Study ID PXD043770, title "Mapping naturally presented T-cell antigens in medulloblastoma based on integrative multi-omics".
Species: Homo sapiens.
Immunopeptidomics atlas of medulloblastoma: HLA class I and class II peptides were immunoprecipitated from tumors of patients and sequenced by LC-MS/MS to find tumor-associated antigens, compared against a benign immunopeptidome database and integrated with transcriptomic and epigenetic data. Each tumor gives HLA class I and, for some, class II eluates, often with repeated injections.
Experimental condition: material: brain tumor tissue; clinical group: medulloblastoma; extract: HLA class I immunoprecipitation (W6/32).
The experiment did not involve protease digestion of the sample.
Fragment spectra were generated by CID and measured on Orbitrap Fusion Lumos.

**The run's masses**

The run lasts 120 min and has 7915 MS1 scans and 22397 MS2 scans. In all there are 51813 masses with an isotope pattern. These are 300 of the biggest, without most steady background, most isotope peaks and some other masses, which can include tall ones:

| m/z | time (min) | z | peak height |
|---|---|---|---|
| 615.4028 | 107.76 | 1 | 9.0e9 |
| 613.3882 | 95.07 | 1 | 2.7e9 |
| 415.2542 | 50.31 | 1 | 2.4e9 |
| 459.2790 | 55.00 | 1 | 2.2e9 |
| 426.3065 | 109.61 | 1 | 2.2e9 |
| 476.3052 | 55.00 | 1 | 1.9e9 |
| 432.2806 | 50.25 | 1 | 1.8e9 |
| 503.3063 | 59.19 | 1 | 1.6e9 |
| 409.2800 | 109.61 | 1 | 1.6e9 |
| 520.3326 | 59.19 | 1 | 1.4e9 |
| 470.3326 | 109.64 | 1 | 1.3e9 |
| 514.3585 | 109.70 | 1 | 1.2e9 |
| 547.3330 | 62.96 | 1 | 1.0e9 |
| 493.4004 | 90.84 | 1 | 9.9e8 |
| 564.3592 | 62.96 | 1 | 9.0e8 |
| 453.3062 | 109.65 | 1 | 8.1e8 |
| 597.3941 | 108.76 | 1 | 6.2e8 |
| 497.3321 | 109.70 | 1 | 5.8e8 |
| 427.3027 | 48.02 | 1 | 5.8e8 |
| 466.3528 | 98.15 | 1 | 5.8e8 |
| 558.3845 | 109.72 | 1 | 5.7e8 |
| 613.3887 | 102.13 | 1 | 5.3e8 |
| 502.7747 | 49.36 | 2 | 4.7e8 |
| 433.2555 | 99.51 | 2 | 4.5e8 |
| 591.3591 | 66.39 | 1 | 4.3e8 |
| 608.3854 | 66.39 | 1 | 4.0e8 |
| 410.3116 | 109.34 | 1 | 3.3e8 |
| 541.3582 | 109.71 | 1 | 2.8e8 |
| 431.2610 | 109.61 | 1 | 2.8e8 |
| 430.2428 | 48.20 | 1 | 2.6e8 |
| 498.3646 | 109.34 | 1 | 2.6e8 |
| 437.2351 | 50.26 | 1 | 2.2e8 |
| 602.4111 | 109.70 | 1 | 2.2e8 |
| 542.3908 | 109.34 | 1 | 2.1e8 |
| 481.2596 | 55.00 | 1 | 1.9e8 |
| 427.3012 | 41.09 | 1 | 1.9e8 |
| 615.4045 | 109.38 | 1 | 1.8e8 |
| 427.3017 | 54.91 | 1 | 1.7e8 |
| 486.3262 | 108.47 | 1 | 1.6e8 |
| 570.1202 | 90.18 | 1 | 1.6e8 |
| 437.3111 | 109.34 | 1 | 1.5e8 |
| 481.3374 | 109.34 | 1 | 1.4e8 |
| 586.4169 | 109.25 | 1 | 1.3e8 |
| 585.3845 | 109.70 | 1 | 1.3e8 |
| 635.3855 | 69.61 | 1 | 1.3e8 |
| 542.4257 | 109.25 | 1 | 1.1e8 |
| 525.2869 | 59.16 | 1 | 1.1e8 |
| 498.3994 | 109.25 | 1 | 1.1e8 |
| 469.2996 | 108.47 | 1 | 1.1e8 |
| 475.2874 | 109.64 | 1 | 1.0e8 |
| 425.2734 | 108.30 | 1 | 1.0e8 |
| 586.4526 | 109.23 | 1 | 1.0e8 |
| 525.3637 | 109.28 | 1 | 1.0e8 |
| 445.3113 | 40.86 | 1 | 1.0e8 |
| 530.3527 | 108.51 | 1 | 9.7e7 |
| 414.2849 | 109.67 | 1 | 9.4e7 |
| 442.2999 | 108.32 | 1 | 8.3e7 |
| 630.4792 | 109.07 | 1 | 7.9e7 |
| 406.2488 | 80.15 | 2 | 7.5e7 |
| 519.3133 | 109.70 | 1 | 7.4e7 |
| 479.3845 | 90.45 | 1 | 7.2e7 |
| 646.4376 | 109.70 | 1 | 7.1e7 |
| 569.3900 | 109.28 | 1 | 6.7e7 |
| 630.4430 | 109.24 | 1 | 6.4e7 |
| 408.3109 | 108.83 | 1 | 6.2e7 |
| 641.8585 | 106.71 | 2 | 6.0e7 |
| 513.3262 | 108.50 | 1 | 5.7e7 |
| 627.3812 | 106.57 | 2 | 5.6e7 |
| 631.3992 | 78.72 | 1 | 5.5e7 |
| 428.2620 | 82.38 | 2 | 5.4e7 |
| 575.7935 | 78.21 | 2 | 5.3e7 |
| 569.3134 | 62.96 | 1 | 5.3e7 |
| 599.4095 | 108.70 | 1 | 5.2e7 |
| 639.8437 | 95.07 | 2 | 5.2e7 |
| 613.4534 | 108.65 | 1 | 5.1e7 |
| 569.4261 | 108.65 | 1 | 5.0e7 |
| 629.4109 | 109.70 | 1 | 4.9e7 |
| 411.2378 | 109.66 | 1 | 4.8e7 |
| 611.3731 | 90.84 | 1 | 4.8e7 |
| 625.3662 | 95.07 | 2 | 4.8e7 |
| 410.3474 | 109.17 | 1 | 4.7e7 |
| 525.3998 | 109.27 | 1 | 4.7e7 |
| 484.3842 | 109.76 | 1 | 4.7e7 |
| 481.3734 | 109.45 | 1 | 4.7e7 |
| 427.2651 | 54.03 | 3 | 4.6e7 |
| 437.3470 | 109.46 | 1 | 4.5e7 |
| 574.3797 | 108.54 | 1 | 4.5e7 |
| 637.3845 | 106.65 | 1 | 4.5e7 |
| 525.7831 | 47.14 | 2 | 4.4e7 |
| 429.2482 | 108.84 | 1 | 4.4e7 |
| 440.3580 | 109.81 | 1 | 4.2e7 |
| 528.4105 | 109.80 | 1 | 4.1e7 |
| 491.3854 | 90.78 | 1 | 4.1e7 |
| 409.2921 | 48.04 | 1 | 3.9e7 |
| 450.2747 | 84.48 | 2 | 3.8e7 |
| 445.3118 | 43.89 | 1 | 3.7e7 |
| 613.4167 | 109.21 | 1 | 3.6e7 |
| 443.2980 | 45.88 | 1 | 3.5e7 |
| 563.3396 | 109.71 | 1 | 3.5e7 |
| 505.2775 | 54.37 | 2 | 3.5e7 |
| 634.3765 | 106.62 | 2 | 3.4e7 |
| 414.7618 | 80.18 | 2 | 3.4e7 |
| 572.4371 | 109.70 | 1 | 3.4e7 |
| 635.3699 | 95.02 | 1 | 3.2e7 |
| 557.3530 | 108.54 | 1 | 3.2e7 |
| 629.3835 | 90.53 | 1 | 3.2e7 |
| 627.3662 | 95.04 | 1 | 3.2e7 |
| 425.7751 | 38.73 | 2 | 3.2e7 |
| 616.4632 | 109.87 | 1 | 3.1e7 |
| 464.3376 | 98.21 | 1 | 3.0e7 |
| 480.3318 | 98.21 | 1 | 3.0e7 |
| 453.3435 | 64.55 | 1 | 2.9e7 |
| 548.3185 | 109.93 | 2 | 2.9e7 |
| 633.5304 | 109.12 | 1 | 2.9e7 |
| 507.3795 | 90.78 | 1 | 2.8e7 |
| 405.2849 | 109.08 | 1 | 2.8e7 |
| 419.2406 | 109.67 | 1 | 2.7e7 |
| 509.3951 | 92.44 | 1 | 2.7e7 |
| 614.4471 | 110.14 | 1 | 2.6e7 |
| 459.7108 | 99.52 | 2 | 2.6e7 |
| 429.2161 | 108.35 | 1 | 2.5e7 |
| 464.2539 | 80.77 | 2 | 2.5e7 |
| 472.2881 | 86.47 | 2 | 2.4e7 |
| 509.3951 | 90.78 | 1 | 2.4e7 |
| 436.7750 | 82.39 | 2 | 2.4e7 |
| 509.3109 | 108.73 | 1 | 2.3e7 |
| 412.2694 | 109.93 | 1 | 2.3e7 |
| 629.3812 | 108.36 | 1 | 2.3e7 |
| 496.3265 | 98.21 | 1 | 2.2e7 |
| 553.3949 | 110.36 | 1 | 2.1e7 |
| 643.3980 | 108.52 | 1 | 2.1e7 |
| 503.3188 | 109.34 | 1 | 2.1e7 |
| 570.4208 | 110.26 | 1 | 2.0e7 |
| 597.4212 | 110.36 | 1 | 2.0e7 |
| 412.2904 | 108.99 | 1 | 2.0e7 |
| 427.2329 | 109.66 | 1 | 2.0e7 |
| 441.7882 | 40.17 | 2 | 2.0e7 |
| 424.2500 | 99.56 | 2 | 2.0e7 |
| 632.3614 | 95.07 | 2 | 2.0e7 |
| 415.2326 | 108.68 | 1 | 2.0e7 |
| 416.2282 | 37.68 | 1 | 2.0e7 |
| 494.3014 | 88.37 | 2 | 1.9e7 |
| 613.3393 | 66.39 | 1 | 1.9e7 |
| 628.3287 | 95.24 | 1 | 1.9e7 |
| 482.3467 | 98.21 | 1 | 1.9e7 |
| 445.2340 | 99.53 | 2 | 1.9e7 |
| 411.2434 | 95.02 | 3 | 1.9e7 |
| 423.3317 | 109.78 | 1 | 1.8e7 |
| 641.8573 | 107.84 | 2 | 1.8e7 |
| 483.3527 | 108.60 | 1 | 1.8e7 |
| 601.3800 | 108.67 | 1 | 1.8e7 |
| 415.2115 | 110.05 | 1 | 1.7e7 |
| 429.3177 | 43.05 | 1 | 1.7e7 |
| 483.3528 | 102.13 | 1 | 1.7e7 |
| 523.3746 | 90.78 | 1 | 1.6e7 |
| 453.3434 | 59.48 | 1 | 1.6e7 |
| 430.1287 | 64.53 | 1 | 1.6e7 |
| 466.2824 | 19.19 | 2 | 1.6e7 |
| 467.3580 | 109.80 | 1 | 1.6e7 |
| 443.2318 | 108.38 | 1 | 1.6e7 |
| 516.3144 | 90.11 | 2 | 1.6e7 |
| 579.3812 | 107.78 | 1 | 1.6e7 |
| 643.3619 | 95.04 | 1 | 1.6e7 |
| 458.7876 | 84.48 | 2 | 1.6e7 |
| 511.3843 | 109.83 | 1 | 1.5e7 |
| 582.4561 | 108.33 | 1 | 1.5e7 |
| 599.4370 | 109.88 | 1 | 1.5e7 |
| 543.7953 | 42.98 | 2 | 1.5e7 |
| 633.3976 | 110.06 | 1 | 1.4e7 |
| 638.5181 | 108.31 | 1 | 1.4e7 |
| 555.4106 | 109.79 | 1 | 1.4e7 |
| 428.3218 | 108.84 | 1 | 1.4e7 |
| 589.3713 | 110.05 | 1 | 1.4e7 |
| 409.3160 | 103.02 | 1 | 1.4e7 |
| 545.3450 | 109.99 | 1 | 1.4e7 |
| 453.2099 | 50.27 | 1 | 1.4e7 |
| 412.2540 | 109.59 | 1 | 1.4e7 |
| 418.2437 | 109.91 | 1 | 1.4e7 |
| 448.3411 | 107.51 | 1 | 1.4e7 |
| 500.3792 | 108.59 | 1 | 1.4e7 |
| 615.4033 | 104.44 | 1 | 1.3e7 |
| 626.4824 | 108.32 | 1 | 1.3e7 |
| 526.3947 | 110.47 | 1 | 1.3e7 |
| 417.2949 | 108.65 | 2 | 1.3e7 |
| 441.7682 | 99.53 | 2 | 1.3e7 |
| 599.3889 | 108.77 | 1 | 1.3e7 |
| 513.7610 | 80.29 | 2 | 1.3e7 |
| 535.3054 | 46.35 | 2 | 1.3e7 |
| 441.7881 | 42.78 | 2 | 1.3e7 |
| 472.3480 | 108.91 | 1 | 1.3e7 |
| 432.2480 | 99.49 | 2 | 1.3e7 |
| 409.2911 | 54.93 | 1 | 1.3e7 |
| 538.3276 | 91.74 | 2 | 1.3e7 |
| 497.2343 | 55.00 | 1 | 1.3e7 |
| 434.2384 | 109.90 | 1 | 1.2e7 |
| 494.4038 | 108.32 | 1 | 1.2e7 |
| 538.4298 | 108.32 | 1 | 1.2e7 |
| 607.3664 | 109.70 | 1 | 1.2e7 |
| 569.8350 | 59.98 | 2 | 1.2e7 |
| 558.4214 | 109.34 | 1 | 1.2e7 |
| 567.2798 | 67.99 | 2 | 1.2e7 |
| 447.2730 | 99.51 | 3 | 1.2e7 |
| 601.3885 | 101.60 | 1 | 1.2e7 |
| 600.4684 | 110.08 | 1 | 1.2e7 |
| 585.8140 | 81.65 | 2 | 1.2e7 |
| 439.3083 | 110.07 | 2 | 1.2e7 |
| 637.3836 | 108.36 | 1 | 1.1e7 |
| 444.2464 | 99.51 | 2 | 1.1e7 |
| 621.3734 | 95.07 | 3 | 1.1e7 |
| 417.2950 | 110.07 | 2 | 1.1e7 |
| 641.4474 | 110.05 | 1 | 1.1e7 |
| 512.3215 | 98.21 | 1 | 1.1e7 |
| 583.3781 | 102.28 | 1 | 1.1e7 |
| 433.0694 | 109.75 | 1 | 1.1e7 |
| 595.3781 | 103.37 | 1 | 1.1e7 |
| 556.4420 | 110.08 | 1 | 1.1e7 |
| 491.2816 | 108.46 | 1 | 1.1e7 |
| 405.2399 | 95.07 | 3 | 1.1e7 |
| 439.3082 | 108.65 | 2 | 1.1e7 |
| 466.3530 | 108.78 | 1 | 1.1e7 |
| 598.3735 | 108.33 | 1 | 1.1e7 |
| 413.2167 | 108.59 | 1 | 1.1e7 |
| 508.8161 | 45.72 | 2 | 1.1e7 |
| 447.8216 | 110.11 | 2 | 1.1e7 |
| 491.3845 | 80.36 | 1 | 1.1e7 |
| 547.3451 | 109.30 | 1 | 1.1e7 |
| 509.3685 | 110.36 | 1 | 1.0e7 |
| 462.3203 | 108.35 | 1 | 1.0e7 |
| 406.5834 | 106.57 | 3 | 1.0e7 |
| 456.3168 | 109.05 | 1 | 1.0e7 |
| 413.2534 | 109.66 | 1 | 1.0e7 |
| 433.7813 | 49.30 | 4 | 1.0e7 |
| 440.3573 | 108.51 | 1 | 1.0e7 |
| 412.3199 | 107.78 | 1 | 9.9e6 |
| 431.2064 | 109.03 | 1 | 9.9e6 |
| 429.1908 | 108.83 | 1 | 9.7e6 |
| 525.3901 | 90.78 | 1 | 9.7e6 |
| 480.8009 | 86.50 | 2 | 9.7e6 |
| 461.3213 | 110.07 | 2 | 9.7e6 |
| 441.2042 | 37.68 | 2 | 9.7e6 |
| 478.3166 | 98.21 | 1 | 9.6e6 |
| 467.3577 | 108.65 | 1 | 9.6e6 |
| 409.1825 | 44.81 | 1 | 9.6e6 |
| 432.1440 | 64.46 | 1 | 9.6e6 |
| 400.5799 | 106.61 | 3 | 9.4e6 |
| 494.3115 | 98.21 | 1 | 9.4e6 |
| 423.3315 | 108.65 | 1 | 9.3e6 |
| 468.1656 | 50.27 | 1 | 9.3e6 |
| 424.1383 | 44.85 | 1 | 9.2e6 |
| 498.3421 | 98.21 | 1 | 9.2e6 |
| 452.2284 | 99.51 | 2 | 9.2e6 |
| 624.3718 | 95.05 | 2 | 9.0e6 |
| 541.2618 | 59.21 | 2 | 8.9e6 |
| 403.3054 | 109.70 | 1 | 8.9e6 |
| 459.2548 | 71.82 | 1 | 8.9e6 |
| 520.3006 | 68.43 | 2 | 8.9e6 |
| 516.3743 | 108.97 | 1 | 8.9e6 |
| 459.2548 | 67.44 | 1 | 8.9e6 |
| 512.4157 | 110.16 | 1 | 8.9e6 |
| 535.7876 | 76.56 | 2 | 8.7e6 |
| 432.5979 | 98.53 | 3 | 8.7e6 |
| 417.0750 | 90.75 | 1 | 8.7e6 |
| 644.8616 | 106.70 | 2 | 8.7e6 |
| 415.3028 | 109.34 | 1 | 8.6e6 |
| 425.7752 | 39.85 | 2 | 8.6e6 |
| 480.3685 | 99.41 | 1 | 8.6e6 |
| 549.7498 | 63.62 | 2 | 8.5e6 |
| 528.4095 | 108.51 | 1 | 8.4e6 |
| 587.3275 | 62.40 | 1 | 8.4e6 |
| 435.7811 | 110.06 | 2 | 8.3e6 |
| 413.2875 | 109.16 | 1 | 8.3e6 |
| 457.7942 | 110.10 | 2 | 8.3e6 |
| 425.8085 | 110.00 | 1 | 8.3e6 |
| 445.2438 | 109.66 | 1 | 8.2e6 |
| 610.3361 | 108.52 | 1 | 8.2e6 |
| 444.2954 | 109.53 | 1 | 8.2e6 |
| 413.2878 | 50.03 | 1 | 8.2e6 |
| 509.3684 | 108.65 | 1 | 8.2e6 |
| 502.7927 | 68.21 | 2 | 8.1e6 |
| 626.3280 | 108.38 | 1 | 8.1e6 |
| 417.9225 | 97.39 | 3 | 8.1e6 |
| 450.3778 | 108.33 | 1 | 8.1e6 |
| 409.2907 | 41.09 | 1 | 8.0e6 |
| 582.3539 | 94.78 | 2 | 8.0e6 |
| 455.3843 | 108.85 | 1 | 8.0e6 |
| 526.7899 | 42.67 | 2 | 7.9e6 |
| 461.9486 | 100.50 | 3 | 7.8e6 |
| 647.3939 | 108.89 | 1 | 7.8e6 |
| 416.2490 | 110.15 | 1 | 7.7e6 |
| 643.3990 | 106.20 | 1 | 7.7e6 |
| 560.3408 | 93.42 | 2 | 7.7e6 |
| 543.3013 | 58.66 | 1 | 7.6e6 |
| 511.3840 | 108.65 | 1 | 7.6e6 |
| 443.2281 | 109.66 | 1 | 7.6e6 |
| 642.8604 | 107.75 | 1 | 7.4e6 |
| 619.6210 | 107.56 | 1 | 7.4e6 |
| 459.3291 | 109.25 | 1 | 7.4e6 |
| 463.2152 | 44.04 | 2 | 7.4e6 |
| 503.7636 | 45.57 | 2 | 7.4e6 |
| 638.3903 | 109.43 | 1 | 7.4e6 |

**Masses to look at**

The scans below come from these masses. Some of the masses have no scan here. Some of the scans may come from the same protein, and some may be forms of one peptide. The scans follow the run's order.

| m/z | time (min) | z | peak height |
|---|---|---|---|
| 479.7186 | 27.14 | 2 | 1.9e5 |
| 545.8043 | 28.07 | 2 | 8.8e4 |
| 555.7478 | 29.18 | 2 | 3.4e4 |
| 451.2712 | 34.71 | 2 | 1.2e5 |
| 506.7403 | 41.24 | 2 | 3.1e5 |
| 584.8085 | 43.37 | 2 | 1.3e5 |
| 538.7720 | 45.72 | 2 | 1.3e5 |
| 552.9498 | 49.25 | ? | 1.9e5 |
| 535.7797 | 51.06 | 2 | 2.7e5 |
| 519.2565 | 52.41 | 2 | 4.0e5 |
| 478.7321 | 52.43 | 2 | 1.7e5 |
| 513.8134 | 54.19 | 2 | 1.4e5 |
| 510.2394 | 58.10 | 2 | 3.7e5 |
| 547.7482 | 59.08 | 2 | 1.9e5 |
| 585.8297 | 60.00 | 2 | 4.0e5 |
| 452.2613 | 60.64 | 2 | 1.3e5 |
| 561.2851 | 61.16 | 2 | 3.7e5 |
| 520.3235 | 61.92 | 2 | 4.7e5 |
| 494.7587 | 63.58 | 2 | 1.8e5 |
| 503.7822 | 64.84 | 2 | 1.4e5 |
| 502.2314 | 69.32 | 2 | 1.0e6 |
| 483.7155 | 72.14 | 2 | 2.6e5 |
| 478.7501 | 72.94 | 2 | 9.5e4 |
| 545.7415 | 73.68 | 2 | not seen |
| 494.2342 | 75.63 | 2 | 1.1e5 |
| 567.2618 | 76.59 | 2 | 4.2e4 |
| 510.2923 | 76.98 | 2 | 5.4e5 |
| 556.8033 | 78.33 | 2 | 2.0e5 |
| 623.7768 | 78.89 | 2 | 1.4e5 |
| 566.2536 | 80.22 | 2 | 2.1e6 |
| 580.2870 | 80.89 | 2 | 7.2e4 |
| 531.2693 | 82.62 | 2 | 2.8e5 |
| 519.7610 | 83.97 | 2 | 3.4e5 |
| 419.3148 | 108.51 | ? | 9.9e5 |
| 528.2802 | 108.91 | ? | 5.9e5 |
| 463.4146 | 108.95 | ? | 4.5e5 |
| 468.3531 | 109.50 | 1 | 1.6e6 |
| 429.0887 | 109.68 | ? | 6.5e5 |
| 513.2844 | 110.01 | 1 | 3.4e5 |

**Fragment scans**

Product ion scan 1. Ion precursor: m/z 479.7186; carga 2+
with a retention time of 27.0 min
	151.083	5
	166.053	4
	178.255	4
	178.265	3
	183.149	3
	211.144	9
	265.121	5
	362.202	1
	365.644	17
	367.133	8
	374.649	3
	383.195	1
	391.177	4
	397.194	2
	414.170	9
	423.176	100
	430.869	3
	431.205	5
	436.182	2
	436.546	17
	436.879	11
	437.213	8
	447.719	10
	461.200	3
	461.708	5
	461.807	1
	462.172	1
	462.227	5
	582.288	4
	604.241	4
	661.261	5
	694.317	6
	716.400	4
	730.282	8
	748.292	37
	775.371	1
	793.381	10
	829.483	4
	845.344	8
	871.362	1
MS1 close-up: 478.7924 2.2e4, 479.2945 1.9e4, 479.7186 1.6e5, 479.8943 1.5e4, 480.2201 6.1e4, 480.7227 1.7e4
First choice: LPSGSDHVM[Oxidation]
Certainty: 99%
Source protein: Neural cell adhesion molecule 1 (NCAM1, P13591)
Fragment matches:
423.176  y8(2+)
748.292  y7
365.644  y7-18(2+)
447.719  p-64(2+)
793.381  b8
414.170  y8-18(2+)
211.144  b2
730.282  y7-18
845.344  y8
694.317  b7
661.261  y6
265.121  y2
391.177  y8-64(2+)
166.053  y1
604.241  y5
183.149  a2
374.649  y7(2+)
397.194  b8(2+)
775.371  b8-18

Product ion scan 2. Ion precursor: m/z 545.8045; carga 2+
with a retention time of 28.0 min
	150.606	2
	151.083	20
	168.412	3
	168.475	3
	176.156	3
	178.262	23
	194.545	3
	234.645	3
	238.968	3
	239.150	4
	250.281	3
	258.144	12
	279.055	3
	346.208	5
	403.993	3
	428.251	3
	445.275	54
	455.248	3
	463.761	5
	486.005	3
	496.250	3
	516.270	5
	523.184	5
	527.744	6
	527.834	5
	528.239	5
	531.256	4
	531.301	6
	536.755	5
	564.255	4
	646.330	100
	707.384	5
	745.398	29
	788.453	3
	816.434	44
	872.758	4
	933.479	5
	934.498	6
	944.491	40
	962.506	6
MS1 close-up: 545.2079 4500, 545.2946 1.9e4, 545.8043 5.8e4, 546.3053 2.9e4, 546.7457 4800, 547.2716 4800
First choice: RVFQDVAQK
Certainty: 99%
Source protein: Arf-GAP with GTPase, ANK repeat and PH domain-containing protein 1 (AGAP1, Q9UPQ3) (or a close relative)
Fragment matches:
646.330  b5
445.275  y4
816.434  b7
944.491  b8
745.398  b6
258.144  y2-17
934.498  y8
531.301  b4
346.208  y3
239.150  b2-17
428.251  y4-17

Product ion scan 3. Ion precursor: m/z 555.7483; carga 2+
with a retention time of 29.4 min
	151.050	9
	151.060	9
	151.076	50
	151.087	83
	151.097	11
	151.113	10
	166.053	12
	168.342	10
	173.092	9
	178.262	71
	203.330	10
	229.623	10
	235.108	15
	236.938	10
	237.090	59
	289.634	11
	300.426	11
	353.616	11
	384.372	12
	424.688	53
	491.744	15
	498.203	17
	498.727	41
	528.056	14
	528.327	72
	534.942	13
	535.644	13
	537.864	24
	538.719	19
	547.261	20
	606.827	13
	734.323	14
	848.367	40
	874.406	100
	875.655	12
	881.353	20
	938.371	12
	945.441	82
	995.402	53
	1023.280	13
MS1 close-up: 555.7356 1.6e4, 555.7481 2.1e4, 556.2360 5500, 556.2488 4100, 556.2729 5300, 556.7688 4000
First choice: none found

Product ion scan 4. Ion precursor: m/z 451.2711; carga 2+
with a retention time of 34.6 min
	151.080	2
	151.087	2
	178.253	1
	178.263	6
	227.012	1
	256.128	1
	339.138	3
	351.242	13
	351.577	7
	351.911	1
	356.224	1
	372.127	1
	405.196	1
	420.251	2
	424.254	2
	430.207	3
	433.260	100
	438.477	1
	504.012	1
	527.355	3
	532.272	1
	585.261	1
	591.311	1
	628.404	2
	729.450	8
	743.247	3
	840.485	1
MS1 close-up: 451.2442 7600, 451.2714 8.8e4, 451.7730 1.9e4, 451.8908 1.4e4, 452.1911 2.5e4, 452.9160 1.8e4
First choice: ATTTPIIGK
Certainty: 90%
Source protein: Teneurin-2 (TENM2, Q9NT68)
Fragment matches:
729.450  y7
527.355  y5
628.404  y6
256.128  b3-18
356.224  y7-18(2+)

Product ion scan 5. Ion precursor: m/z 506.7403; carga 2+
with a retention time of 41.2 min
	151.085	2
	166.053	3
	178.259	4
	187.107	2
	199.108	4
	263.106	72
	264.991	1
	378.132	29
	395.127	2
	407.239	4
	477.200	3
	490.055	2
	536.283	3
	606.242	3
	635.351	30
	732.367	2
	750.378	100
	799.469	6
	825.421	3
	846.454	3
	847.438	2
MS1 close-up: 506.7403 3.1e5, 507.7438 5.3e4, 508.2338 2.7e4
First choice: HGIVEVDPM[Oxidation]
Certainty: 99%
Source protein: Amyloid beta precursor like protein 2 (APLP2, Q06481)
Fragment matches:
750.378  b7
263.106  y2
635.351  b6
378.132  y3
199.108  y2-64
407.239  b4
536.283  b5
477.200  y4
166.053  y1
606.242  y5
732.367  b7-18

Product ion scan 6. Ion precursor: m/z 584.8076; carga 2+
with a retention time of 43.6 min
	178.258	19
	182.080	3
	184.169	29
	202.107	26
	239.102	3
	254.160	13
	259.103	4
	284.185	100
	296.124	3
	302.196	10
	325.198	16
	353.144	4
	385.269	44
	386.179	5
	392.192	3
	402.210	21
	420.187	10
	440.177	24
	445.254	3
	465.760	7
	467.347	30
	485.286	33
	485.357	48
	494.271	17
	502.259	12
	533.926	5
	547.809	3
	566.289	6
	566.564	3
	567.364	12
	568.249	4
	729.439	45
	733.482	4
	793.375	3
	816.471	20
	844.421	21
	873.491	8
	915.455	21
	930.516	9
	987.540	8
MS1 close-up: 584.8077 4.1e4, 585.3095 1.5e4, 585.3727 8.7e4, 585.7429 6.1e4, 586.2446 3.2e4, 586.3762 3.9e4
First choice: RPAPPPISGGGY
Certainty: 99%
Source protein: Fibrinogen beta chain (FGB, P02675)
Fragment matches:
729.439  b7
440.177  y5
844.421  y9
915.455  y10
816.471  b8
494.271  b11(2+)
325.198  b3
254.160  b2
930.516  b10
987.540  b11
873.491  b9
465.760  b10(2+)
353.144  y4
259.103  int. SGGG
296.124  y3
182.080  y1
239.102  y2

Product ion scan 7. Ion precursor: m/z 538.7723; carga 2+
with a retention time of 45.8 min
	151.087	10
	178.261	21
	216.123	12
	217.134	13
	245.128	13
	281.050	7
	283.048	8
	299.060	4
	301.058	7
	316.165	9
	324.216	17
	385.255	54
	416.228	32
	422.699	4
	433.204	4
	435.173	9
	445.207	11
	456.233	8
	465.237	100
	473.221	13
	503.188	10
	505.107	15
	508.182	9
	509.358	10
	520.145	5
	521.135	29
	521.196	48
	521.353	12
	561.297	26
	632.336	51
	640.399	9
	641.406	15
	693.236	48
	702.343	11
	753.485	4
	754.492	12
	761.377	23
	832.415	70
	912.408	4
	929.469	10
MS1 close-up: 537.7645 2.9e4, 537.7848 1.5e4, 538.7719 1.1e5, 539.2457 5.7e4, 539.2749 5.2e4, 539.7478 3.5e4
First choice: FPAEAGRDTL
Certainty: 99%
Source protein: Ubiquitin carboxyl-terminal hydrolase 10 (USP10, Q14694)
Fragment matches:
465.237  y9(2+)
832.415  y8
632.336  y6
561.297  y5
761.377  y7
473.221  b9(2+)
245.128  b2
217.134  a2
445.207  b4
929.469  y9
316.165  b3
456.233  y9-18(2+)
422.699  b8(2+)

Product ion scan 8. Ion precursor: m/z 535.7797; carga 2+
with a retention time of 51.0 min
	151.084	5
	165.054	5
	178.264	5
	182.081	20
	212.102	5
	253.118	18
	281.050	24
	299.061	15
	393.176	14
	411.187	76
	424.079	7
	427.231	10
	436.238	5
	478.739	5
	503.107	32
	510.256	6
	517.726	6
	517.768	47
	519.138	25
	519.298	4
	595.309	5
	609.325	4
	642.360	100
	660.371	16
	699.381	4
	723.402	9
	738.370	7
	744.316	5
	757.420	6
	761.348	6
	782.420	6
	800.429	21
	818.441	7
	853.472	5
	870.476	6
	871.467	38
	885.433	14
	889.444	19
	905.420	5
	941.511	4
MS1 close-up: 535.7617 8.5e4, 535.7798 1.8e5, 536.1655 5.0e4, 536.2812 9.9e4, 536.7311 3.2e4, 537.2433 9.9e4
First choice: EAFKAIGTAY
Certainty: 99%
Source protein: DnaJ homolog subfamily B member 12 (DNAJB12, Q9NXW2)
Fragment matches:
642.360  b6-18
411.187  y4
871.467  b9-18
800.429  b8-18
182.081  y1
253.118  y2
660.371  b6
393.176  y4-18
427.231  y8-17(2+)
723.402  y7
818.441  b8
870.476  y8
595.309  y6
436.238  b9-18(2+)
699.381  b7-18
941.511  y9
Probable second peptide in the scan: NAFEVAEKY (2+, m/z 535.76): y4 510.256, y5 609.325, y6 738.370, b7 761.348, y7 885.433, b8 889.444

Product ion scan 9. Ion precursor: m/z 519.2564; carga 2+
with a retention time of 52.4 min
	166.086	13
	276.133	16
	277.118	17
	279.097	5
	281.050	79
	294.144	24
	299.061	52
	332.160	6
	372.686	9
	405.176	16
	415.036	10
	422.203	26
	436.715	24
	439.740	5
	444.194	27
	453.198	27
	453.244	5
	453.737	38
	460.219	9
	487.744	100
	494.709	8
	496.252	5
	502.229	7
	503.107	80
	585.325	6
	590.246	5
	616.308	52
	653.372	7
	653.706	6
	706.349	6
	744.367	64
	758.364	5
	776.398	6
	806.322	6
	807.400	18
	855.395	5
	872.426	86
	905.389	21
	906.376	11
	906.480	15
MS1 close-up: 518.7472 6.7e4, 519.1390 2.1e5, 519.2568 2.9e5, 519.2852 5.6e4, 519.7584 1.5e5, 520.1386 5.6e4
First choice: YPAQGVQQF
Certainty: 99%
Source protein: Eukaryotic translation initiation factor 4 gamma 1 (EIF4G1, Q04637)
Fragment matches:
872.426  b8
744.367  b7
616.308  b6
422.203  y3
294.144  y2
277.118  y2-17
405.176  y3-17
276.133  y2-18
166.086  y1
460.219  b4
706.349  y6
332.160  b3
453.244  int. PAQGV
855.395  b8-17

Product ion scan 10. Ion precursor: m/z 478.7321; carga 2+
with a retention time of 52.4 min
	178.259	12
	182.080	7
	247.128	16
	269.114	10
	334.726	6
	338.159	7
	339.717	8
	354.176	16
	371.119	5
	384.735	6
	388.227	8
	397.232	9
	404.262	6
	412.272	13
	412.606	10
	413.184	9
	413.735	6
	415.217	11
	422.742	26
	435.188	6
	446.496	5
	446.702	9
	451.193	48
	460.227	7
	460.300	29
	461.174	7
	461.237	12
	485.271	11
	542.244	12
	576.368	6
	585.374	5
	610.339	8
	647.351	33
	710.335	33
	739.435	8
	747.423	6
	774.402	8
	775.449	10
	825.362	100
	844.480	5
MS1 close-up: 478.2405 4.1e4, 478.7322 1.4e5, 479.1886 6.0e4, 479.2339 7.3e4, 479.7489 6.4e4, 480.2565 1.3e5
First choice: IPESDPADL
Certainty: 90%
Source protein: Protein MTSS 1 (MTSS1, O43312)
Fragment matches:
825.362  b8
710.335  b7
247.128  y2
542.244  b5
415.217  y4

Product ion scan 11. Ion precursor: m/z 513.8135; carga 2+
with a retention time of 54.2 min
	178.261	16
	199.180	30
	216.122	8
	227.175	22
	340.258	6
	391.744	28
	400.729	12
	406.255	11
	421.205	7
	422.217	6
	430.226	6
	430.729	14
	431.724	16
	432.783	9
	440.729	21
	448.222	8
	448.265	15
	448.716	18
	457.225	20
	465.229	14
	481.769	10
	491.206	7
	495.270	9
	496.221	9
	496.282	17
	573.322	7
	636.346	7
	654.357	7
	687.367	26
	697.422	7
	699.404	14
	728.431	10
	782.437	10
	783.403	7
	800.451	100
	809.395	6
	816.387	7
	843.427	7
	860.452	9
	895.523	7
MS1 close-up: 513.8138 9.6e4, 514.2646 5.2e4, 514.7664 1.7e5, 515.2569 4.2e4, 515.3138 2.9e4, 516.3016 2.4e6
First choice: LIINKDPTL
Certainty: 95%
Source protein: Symplekin (SYMPK, Q92797)
Fragment matches:
800.451  y7
199.180  a2
687.367  y6
227.175  b2
448.265  b8(2+)
400.729  y7(2+)
782.437  y7-18
697.422  b6
573.322  y5
895.523  b8
340.258  b3

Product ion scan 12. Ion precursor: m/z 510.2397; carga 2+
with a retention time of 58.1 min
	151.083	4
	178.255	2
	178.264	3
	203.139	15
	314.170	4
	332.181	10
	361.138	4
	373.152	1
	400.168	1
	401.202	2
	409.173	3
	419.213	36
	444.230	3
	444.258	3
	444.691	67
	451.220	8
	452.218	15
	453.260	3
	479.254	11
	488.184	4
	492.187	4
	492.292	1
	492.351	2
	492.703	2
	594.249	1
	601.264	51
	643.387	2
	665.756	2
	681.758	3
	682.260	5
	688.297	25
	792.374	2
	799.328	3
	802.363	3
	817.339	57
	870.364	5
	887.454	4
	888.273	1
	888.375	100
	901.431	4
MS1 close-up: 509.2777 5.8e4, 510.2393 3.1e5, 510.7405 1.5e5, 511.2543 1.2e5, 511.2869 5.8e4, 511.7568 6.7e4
First choice: M[Oxidation]PQDLSEAL
Certainty: 99%
Source protein: Heme oxygenase 1 (HMOX1, P09601)
Fragment matches:
888.375  b8
817.339  b7
601.264  b5
419.213  y4
688.297  b6
203.139  y2
332.181  y3
870.364  b8-18
488.184  b4
314.170  y3-18
799.328  b7-18
401.202  y4-18
373.152  b3

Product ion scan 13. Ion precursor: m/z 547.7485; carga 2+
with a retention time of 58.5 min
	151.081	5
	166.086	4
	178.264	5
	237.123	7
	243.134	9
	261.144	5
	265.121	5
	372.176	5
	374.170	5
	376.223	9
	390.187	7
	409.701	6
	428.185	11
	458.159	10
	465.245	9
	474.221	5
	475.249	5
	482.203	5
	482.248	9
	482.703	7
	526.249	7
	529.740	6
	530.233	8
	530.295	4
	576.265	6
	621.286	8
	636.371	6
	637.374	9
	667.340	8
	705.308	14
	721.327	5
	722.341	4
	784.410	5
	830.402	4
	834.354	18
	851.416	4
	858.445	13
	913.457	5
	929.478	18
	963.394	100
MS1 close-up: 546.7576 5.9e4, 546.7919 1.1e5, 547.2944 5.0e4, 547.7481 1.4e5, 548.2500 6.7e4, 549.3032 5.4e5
First choice: FPETTEEEL
Certainty: 99%
Source protein: Serine-threonine kinase receptor-associated protein (STRAP, Q9Y3F4)
Fragment matches:
963.394  b8
834.354  b7
705.308  b6
243.134  y2-18
390.187  y3
576.265  b5
372.176  y3-18
261.144  y2
721.327  y6
374.170  b3

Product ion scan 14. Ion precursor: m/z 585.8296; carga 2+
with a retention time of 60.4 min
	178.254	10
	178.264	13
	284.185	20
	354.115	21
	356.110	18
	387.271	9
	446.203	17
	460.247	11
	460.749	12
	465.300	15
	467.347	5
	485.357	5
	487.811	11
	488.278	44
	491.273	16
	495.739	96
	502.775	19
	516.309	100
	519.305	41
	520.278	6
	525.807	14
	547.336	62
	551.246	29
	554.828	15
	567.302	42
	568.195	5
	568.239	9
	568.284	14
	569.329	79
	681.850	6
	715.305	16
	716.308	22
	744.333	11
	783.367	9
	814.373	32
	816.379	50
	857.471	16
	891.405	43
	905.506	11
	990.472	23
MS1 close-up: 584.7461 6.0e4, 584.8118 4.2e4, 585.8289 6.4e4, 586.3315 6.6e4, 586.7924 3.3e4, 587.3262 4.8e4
First choice: no peptide assigned

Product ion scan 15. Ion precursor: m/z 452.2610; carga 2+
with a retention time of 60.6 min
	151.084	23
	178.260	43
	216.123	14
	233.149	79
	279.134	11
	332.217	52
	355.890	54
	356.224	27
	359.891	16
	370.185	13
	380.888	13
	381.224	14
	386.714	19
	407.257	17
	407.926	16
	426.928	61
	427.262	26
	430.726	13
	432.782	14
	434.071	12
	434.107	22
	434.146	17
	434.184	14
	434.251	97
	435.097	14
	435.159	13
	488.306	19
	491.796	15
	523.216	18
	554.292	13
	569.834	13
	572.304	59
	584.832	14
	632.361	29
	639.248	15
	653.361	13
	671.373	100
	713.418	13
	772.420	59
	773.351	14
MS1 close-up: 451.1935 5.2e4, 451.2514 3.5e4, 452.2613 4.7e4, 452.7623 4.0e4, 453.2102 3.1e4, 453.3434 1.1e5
First choice: TAVGSGVVTL
Certainty: 99%
Source protein: Sodium-dependent phosphate transporter 1 (SLC20A1, Q8WUM9) (or a close relative)
Fragment matches:
671.373  b8
233.149  y2
572.304  b7
772.420  b9
332.217  y3
632.361  y7
488.306  y5
554.292  b7-18
653.361  b8-18
713.418  y8-18

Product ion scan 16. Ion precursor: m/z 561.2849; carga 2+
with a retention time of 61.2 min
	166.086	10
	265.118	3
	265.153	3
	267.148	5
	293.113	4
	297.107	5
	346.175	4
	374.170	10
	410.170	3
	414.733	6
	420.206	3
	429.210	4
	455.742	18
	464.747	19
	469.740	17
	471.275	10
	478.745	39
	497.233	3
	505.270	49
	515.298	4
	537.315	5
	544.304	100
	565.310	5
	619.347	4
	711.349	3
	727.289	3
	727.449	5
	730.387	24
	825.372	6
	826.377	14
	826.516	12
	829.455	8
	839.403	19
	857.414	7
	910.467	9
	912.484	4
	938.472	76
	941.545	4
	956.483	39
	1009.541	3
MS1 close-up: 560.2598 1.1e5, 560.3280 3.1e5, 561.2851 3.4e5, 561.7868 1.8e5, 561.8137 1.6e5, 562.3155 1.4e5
First choice: EYVSQHLVF
Certainty: 99%
Source protein: Striatin-interacting protein 2 (STRIP2, Q9ULQ0)
Fragment matches:
938.472  b8-18
478.745  b8(2+)
956.483  b8
730.387  y6
839.403  b7-18
469.740  b8-18(2+)
166.086  y1
374.170  b3-18
829.455  y7
857.414  b7
429.210  b7(2+)
515.298  y4
293.113  b2
265.118  a2
265.153  y2
420.206  b7-18(2+)
Probable second peptide in the scan: IPQKFIVDY (2+, m/z 561.81): y2 297.107, b6 727.449, b7 826.516, y7 912.484, b8 941.545

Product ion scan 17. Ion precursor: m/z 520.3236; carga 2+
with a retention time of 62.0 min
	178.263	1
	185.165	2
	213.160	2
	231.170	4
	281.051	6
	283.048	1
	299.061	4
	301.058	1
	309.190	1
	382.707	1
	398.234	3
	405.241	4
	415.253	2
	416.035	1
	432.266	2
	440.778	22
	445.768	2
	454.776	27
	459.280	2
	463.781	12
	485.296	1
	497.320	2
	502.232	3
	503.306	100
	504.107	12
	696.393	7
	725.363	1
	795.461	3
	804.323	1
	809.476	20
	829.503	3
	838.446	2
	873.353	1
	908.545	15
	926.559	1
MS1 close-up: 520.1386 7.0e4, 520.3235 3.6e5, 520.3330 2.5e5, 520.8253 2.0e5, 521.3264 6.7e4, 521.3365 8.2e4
First choice: LPEKEVLVL
Certainty: 80%
Other possibilities: LIKPEDIVL 15%
Source protein: Phosducin-like protein (PDCL, Q13371), if the peptide is right
Fragment matches under the best match:
454.776  b8(2+)
809.476  b7
908.545  b8
463.781  y8(2+)
696.393  b6
405.241  b7(2+)
231.170  y2
829.503  y7
415.253  y7(2+)
213.160  y2-18
445.768  b8-18(2+)
926.559  y8

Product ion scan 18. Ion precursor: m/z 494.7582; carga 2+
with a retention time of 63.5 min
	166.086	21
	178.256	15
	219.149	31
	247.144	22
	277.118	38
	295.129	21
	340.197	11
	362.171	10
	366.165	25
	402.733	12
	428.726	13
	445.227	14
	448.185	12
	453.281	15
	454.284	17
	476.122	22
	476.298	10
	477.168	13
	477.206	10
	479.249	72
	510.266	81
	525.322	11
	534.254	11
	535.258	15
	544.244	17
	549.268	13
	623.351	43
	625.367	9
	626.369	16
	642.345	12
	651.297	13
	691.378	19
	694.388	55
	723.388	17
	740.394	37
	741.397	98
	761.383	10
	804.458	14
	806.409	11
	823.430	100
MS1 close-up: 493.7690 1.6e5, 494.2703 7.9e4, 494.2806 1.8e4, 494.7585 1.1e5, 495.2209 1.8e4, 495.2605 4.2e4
First choice: VQPGQLAEF
Certainty: 99%
Source protein: Basement membrane-specific heparan sulfate proteoglycan core protein (HSPG2, P98160)
Fragment matches:
823.430  b8
510.266  b5
479.249  y4
694.388  b7
623.351  b6
277.118  y2-18
366.165  y3
166.086  y1
295.129  y2
806.409  b8-17
761.383  y7
Probable second peptide in the scan: VFDTAIAHL (2+, m/z 493.77): b2 247.144, y3 340.197, b3 362.171, y4 453.281, b5 534.254, y6 625.367, y7 740.394

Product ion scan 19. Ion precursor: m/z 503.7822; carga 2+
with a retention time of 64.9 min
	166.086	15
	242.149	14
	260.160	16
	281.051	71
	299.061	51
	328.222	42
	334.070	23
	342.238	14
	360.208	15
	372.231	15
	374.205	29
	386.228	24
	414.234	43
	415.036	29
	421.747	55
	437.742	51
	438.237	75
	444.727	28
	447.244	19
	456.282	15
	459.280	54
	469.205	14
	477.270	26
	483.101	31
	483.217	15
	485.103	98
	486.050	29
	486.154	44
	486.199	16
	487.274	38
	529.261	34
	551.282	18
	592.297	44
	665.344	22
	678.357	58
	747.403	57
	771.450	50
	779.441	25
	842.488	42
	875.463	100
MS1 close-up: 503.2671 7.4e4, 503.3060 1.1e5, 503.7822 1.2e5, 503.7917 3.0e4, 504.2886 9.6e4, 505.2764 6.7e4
First choice: LPEPNPVQI
Certainty: 90%
Source protein: Ribonucleoprotein PTB-binding 2 (RAVER2, Q9HCJ3)
Fragment matches:
875.463  b8
747.403  b7
551.282  b5
260.160  y2
456.282  y4
242.149  y2-18
Probable second peptide in the scan: VYLTDPQGL (2+, m/z 503.27): y4 414.234, b4 477.270, y5 529.261, b5 592.297

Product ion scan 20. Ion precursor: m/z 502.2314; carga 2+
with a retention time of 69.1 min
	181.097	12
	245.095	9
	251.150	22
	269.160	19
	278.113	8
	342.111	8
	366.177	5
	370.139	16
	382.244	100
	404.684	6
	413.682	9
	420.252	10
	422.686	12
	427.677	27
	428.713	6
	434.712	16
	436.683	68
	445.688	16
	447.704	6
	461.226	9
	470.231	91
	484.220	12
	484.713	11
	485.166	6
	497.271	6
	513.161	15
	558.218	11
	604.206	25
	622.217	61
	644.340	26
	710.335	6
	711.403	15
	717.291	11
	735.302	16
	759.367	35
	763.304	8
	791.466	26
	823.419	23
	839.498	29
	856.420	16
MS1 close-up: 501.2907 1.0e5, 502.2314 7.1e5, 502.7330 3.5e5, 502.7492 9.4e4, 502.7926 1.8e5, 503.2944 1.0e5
First choice: M[Oxidation]PDFDLHL
Certainty: 99%
Source protein: Neuroblast differentiation-associated protein AHNAK (AHNAK, Q09666)
Fragment matches:
382.244  y3
470.231  p-64(2+)
436.683  b7(2+)
622.217  b5
759.367  y6
427.677  b7-18(2+)
644.340  y5
604.206  b5-18
251.150  y2-18
269.160  y2
735.302  b6
856.420  y7
181.097  b2-64
558.218  b5-64
717.291  b6-18
245.095  b2
342.111  b3-18
497.271  y4
428.713  y7(2+)
366.177  int. DLH

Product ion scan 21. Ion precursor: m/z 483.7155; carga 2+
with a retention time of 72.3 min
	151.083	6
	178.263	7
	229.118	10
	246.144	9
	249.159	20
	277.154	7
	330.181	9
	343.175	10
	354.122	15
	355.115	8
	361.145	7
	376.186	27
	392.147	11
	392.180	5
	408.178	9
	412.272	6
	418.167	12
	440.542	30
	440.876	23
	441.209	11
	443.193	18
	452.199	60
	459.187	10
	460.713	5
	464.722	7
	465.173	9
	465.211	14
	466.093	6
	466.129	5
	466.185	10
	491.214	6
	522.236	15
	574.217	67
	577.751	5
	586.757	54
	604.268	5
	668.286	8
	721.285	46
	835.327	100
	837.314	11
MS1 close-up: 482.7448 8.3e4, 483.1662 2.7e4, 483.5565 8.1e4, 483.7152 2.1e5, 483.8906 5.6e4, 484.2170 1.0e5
First choice: M[Oxidation]PDVDFNL
Certainty: 95%
Source protein: Neuroblast differentiation-associated protein AHNAK (AHNAK, Q09666)
Fragment matches:
835.327  b7
574.217  b5
721.285  b6
376.186  y3-17
229.118  y2-17
459.187  b4
246.144  y2
491.214  y4-17

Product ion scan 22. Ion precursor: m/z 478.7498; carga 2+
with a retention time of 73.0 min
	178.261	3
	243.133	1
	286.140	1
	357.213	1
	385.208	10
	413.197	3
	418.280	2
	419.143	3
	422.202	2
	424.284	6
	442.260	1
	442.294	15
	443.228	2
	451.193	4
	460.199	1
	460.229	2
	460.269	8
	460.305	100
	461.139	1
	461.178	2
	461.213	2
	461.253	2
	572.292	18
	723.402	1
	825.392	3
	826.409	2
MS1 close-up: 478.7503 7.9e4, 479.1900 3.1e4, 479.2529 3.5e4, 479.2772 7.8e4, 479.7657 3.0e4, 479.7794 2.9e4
First choice: GVEVPDVEL
Certainty: 90%
Source protein: Neuroblast differentiation-associated protein AHNAK (AHNAK, Q09666)
Fragment matches:
572.292  y5
385.208  b4
825.392  b8
286.140  b3
357.213  a4
243.133  y2-18

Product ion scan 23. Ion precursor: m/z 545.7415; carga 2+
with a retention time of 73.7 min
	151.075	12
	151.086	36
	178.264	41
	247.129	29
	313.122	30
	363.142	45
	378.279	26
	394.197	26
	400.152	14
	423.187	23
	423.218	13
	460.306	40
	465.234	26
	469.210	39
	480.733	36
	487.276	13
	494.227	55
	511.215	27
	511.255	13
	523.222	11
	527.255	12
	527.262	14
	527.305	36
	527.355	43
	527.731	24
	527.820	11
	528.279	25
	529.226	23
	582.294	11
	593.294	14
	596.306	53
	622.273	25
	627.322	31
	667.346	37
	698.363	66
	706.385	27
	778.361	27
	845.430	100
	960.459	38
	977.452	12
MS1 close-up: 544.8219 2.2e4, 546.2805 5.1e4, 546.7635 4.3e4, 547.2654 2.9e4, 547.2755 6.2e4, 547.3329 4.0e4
First choice: TYDEIGVM[Oxidation]F
Certainty: 90%
Source protein: Adenylate cyclase type 3 (ADCY3, O60266)
Fragment matches:
469.210  y4
313.122  y2
778.361  b7
622.273  b5
582.294  y5

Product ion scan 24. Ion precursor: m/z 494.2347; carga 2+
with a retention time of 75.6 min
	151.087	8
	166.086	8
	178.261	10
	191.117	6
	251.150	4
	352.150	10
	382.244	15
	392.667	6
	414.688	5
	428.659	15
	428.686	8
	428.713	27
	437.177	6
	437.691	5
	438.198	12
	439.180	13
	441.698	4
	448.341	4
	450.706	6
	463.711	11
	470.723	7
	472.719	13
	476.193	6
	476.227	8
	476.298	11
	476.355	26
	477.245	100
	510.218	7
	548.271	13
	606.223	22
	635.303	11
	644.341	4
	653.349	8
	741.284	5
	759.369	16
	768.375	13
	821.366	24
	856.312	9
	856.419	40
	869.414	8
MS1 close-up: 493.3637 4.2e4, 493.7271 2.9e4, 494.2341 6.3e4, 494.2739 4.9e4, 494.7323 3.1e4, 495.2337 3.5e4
Relative to scan 20, the neutral mass is about 15.99 Da lighter. Recurring here: scan 20's y3, y5, y6, y7 and y7(2+). Moved by the same mass, divided by the ion's charge: scan 20's b5 to 606.223, b7(2+) to 428.686.
First choice: MPDFDLHL
Certainty: 99%
Source protein: Neuroblast differentiation-associated protein AHNAK (AHNAK, Q09666)
Fragment matches:
856.419  y7
428.713  y7(2+)
606.223  b5
759.369  y6
382.244  y3
428.686  b7(2+)
644.341  y5
251.150  y2-18
Probable second peptide in the scan: TFDIASDAF (2+, m/z 493.73): y1 166.086, y3 352.150, y4 439.180, y5 510.218, b5 548.271, b6 635.303, b8 821.366

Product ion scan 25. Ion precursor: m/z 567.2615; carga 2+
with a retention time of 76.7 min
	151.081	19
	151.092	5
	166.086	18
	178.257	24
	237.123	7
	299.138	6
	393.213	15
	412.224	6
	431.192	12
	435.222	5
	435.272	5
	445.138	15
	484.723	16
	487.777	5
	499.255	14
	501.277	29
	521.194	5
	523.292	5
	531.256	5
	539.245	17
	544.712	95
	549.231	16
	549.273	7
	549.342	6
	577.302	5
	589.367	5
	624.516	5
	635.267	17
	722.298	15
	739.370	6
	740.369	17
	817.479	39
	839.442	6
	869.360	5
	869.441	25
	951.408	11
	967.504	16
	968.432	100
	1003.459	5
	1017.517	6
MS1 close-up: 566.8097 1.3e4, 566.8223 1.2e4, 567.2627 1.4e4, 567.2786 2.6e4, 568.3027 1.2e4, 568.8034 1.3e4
First choice: VYNEESFVF
Certainty: 99%
Source protein: 1-phosphatidylinositol 4,5-bisphosphate phosphodiesterase beta-4 (PLCB4, Q15147)
Fragment matches:
968.432  b8
166.086  y1
635.267  b5
722.298  b6
499.255  y4
951.408  b8-17
412.224  y3
869.360  b7

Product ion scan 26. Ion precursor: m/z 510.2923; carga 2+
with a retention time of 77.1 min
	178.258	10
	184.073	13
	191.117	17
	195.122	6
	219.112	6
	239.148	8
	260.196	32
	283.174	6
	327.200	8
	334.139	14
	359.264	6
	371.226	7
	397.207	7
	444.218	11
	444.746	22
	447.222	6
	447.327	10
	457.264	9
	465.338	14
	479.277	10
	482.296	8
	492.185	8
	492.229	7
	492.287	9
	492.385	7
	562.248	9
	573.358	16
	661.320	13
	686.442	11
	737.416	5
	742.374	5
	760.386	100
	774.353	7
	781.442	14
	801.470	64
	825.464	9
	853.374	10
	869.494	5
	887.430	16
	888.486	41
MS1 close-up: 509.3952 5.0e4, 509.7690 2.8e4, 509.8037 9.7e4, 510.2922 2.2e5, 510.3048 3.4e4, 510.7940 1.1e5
First choice: AFDLDVVKL
Certainty: 99%
Source protein: Splicing factor 3A subunit 1 (SF3A1, Q15459)
Fragment matches:
760.386  b7
801.470  y7
888.486  b8
260.196  y2
444.746  b8(2+)
191.117  a2
573.358  y5
334.139  b3
661.320  b6
686.442  y6
562.248  b5
447.222  b4
359.264  y3
219.112  b2
742.374  b7-18

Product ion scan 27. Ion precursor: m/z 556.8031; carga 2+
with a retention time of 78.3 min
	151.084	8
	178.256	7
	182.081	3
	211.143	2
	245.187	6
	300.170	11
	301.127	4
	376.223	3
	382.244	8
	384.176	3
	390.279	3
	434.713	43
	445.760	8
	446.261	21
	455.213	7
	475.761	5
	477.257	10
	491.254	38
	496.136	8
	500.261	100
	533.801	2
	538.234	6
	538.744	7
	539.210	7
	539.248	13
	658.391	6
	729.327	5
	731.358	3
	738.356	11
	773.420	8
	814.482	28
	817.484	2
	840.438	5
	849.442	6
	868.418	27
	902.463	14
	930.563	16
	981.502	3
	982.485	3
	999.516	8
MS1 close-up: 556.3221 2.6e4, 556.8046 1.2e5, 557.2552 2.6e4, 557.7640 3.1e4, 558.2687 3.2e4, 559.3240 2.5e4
First choice: LPEDLYHLI
Certainty: 99%
Source protein: Small ribosomal subunit protein uS15 (RPS13, P62277)
Fragment matches:
500.261  y8(2+)
434.713  b7(2+)
491.254  b8(2+)
868.418  b7
902.463  y7
773.420  y6
382.244  y3
999.516  y8
455.213  b4
658.391  y5
245.187  y2
301.127  int. YH
731.358  b6
981.502  b8
211.143  b2

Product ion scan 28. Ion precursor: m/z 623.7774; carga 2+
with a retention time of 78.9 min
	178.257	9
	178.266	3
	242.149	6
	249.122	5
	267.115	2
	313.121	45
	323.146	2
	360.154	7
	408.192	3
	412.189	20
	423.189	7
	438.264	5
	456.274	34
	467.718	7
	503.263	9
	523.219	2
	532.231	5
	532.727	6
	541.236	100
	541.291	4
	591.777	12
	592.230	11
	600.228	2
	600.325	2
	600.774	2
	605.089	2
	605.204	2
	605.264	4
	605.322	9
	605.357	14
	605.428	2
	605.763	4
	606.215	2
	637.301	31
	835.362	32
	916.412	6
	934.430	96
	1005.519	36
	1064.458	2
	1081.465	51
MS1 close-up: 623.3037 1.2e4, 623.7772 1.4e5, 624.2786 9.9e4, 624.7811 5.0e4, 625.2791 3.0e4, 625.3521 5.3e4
First choice: YPFDSPQVM[Oxidation]F
Certainty: 99%
Source protein: Ubiquitin-conjugating enzyme E2 W (UBE2W, Q96B02)
Fragment matches:
934.430  b8
1081.465  b9
313.121  y2
835.362  b7
637.301  y5
412.189  y3
591.777  p-64(2+)
360.154  int. PFD
916.412  b8-18
249.122  y2-64
408.192  b3
523.219  b4

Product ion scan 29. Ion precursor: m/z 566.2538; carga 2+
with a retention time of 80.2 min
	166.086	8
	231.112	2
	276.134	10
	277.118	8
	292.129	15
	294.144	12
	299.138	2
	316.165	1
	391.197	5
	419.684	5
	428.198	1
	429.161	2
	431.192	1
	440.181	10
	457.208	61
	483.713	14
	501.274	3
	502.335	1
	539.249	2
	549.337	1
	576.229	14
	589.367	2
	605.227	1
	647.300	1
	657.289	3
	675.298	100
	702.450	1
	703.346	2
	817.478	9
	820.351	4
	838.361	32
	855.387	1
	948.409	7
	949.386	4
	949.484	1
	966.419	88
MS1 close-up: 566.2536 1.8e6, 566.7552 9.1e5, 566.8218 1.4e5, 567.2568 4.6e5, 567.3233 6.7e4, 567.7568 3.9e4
First choice: SPEDFVYQF
Certainty: 98%
Source protein: HLA class II histocompatibility antigen, DQ beta 1 chain (HLA-DQB1, P01920)
Fragment matches:
675.298  b6
966.419  b8
457.208  y3
838.361  b7
292.129  int. YQ
576.229  b5
294.144  y2
276.134  y2-18
440.181  y3-17
166.086  y1
277.118  y2-17
948.409  b8-18
391.197  int. VYQ
820.351  b7-18
949.386  b8-17
657.289  b6-18
429.161  b4
539.249  y4-17
703.346  y5
647.300  a6

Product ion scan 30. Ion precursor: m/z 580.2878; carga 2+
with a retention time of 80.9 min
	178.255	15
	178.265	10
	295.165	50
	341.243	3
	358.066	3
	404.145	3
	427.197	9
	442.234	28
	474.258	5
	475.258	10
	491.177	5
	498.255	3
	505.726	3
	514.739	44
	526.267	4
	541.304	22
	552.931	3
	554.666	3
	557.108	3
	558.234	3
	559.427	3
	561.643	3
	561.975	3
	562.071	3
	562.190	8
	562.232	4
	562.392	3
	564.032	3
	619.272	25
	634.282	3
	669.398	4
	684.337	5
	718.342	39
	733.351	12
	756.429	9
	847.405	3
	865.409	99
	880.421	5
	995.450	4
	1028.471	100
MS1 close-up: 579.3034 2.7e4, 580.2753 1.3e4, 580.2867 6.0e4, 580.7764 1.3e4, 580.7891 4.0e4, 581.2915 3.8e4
First choice: [Gln->pyro-Glu]-QYESKVFYL
Certainty: 99%
Source protein: 14-3-3 protein gamma (YWHAG, P61981) (or a close relative)
Fragment matches:
1028.471  b8
865.409  b7
295.165  y2
514.739  b8(2+)
718.342  b6
442.234  y3
619.272  b5
541.304  y4
756.429  y6
491.177  b4
669.398  y5
847.405  b7-18
404.145  b3

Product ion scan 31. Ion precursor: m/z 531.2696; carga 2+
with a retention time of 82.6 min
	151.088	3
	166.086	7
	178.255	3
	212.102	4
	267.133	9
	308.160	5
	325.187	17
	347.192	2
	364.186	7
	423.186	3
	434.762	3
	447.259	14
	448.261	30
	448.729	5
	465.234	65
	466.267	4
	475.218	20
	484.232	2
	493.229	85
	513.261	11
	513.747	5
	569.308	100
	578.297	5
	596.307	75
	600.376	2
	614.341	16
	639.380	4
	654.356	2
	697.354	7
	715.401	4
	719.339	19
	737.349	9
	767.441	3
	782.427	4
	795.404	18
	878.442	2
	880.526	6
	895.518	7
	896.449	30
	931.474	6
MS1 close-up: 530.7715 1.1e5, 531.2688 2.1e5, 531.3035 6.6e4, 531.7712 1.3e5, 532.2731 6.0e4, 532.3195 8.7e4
First choice: NPIPFPETF
Certainty: 99%
Source protein: Retrotransposon Gag-like protein 8A (RTL8A, Q9BWD3) (or a close relative)
Fragment matches:
569.308  b5
493.229  y4
896.449  b8
475.218  y4-18
719.339  y6-18
795.404  b7
325.187  b3
737.349  y6
267.133  y2
166.086  y1
308.160  b3-17
212.102  b2
878.442  b8-18

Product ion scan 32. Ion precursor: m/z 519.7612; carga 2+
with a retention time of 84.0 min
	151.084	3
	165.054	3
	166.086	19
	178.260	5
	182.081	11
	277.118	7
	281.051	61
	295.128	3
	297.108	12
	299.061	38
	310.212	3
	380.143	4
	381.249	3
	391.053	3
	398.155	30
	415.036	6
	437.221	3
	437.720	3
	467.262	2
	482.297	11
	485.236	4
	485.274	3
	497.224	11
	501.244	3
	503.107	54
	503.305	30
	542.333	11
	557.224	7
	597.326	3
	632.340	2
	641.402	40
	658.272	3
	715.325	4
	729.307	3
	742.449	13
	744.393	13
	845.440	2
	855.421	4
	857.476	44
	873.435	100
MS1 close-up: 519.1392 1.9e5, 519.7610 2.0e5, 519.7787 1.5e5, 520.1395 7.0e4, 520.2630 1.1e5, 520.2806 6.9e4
First choice: LPVATDFEF
Certainty: 99%
Source protein: Constitutive coactivator of peroxisome proliferator-activated receptor gamma (FAM120B, Q96EK7)
Fragment matches:
873.435  b8
166.086  y1
744.393  b7
482.297  b5
277.118  y2-18
557.224  y4
855.421  b8-18
729.307  y6
381.249  b4
597.326  b6
658.272  y5
310.212  b3
295.128  y2
845.440  a8

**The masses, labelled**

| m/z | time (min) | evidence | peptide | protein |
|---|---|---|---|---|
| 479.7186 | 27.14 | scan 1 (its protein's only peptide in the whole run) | LPSGSDHVM[Oxidation] | NCAM1 (rests on one peptide) |
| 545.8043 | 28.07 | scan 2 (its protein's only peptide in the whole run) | RVFQDVAQK | AGAP1 (or a close relative) (rests on one peptide) |
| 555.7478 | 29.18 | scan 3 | unknown | - |
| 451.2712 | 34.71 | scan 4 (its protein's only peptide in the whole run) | ATTTPIIGK | TENM2 (rests on one peptide) |
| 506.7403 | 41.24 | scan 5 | HGIVEVDPM[Oxidation] | APLP2 |
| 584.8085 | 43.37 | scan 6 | RPAPPPISGGGY | FGB |
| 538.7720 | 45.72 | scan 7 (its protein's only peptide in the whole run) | FPAEAGRDTL | USP10 (rests on one peptide) |
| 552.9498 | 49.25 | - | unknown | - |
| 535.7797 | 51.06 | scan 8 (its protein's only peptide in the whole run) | EAFKAIGTAY | DNAJB12 (rests on one peptide) |
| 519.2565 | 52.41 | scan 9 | YPAQGVQQF | EIF4G1 |
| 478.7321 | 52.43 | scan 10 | IPESDPADL | MTSS1 |
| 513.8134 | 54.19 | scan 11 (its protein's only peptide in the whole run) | LIINKDPTL | SYMPK (rests on one peptide) |
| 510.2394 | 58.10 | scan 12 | M[Oxidation]PQDLSEAL | HMOX1 |
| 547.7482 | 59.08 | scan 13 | FPETTEEEL | STRAP |
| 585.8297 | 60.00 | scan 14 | unknown | - |
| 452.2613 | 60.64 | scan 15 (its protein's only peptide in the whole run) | TAVGSGVVTL | SLC20A1 (or a close relative) (rests on one peptide) |
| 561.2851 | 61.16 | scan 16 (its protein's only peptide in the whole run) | EYVSQHLVF | STRIP2 (rests on one peptide) |
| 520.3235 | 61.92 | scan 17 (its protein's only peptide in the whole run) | LPEKEVLVL (uncertain) | PDCL, if the peptide is right (rests on one peptide) |
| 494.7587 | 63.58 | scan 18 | VQPGQLAEF | HSPG2 |
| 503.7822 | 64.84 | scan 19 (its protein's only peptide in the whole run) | LPEPNPVQI | RAVER2 (rests on one peptide) |
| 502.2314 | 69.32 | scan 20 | M[Oxidation]PDFDLHL | AHNAK |
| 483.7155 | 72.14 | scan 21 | M[Oxidation]PDVDFNL | AHNAK |
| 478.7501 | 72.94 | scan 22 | GVEVPDVEL | AHNAK |
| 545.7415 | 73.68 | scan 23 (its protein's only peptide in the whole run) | TYDEIGVM[Oxidation]F | ADCY3 (rests on one peptide) |
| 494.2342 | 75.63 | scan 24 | MPDFDLHL | AHNAK |
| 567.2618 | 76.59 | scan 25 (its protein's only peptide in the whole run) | VYNEESFVF | PLCB4 (rests on one peptide) |
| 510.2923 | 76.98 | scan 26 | AFDLDVVKL | SF3A1 |
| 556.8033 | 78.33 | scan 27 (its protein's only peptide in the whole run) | LPEDLYHLI | RPS13 (rests on one peptide) |
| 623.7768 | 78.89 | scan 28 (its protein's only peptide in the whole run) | YPFDSPQVM[Oxidation]F | UBE2W (rests on one peptide) |
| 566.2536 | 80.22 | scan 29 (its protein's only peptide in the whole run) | SPEDFVYQF | HLA-DQB1 (rests on one peptide) |
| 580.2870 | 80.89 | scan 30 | [Gln->pyro-Glu]-QYESKVFYL | YWHAG (or a close relative) |
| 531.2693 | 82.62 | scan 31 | NPIPFPETF | RTL8A (or a close relative) |
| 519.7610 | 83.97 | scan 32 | LPVATDFEF | FAM120B |
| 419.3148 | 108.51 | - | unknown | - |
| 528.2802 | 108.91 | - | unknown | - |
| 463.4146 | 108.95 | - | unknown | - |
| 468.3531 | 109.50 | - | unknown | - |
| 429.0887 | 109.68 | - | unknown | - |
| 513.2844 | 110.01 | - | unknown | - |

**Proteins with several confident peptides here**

- Scans 20, 21, 22 and 24: 3 peptides of Neuroblast differentiation-associated protein AHNAK (AHNAK, Q09666). These scans cover residues 1890-1898, 2314-2321 and 2581-2588 of its 5890 residues.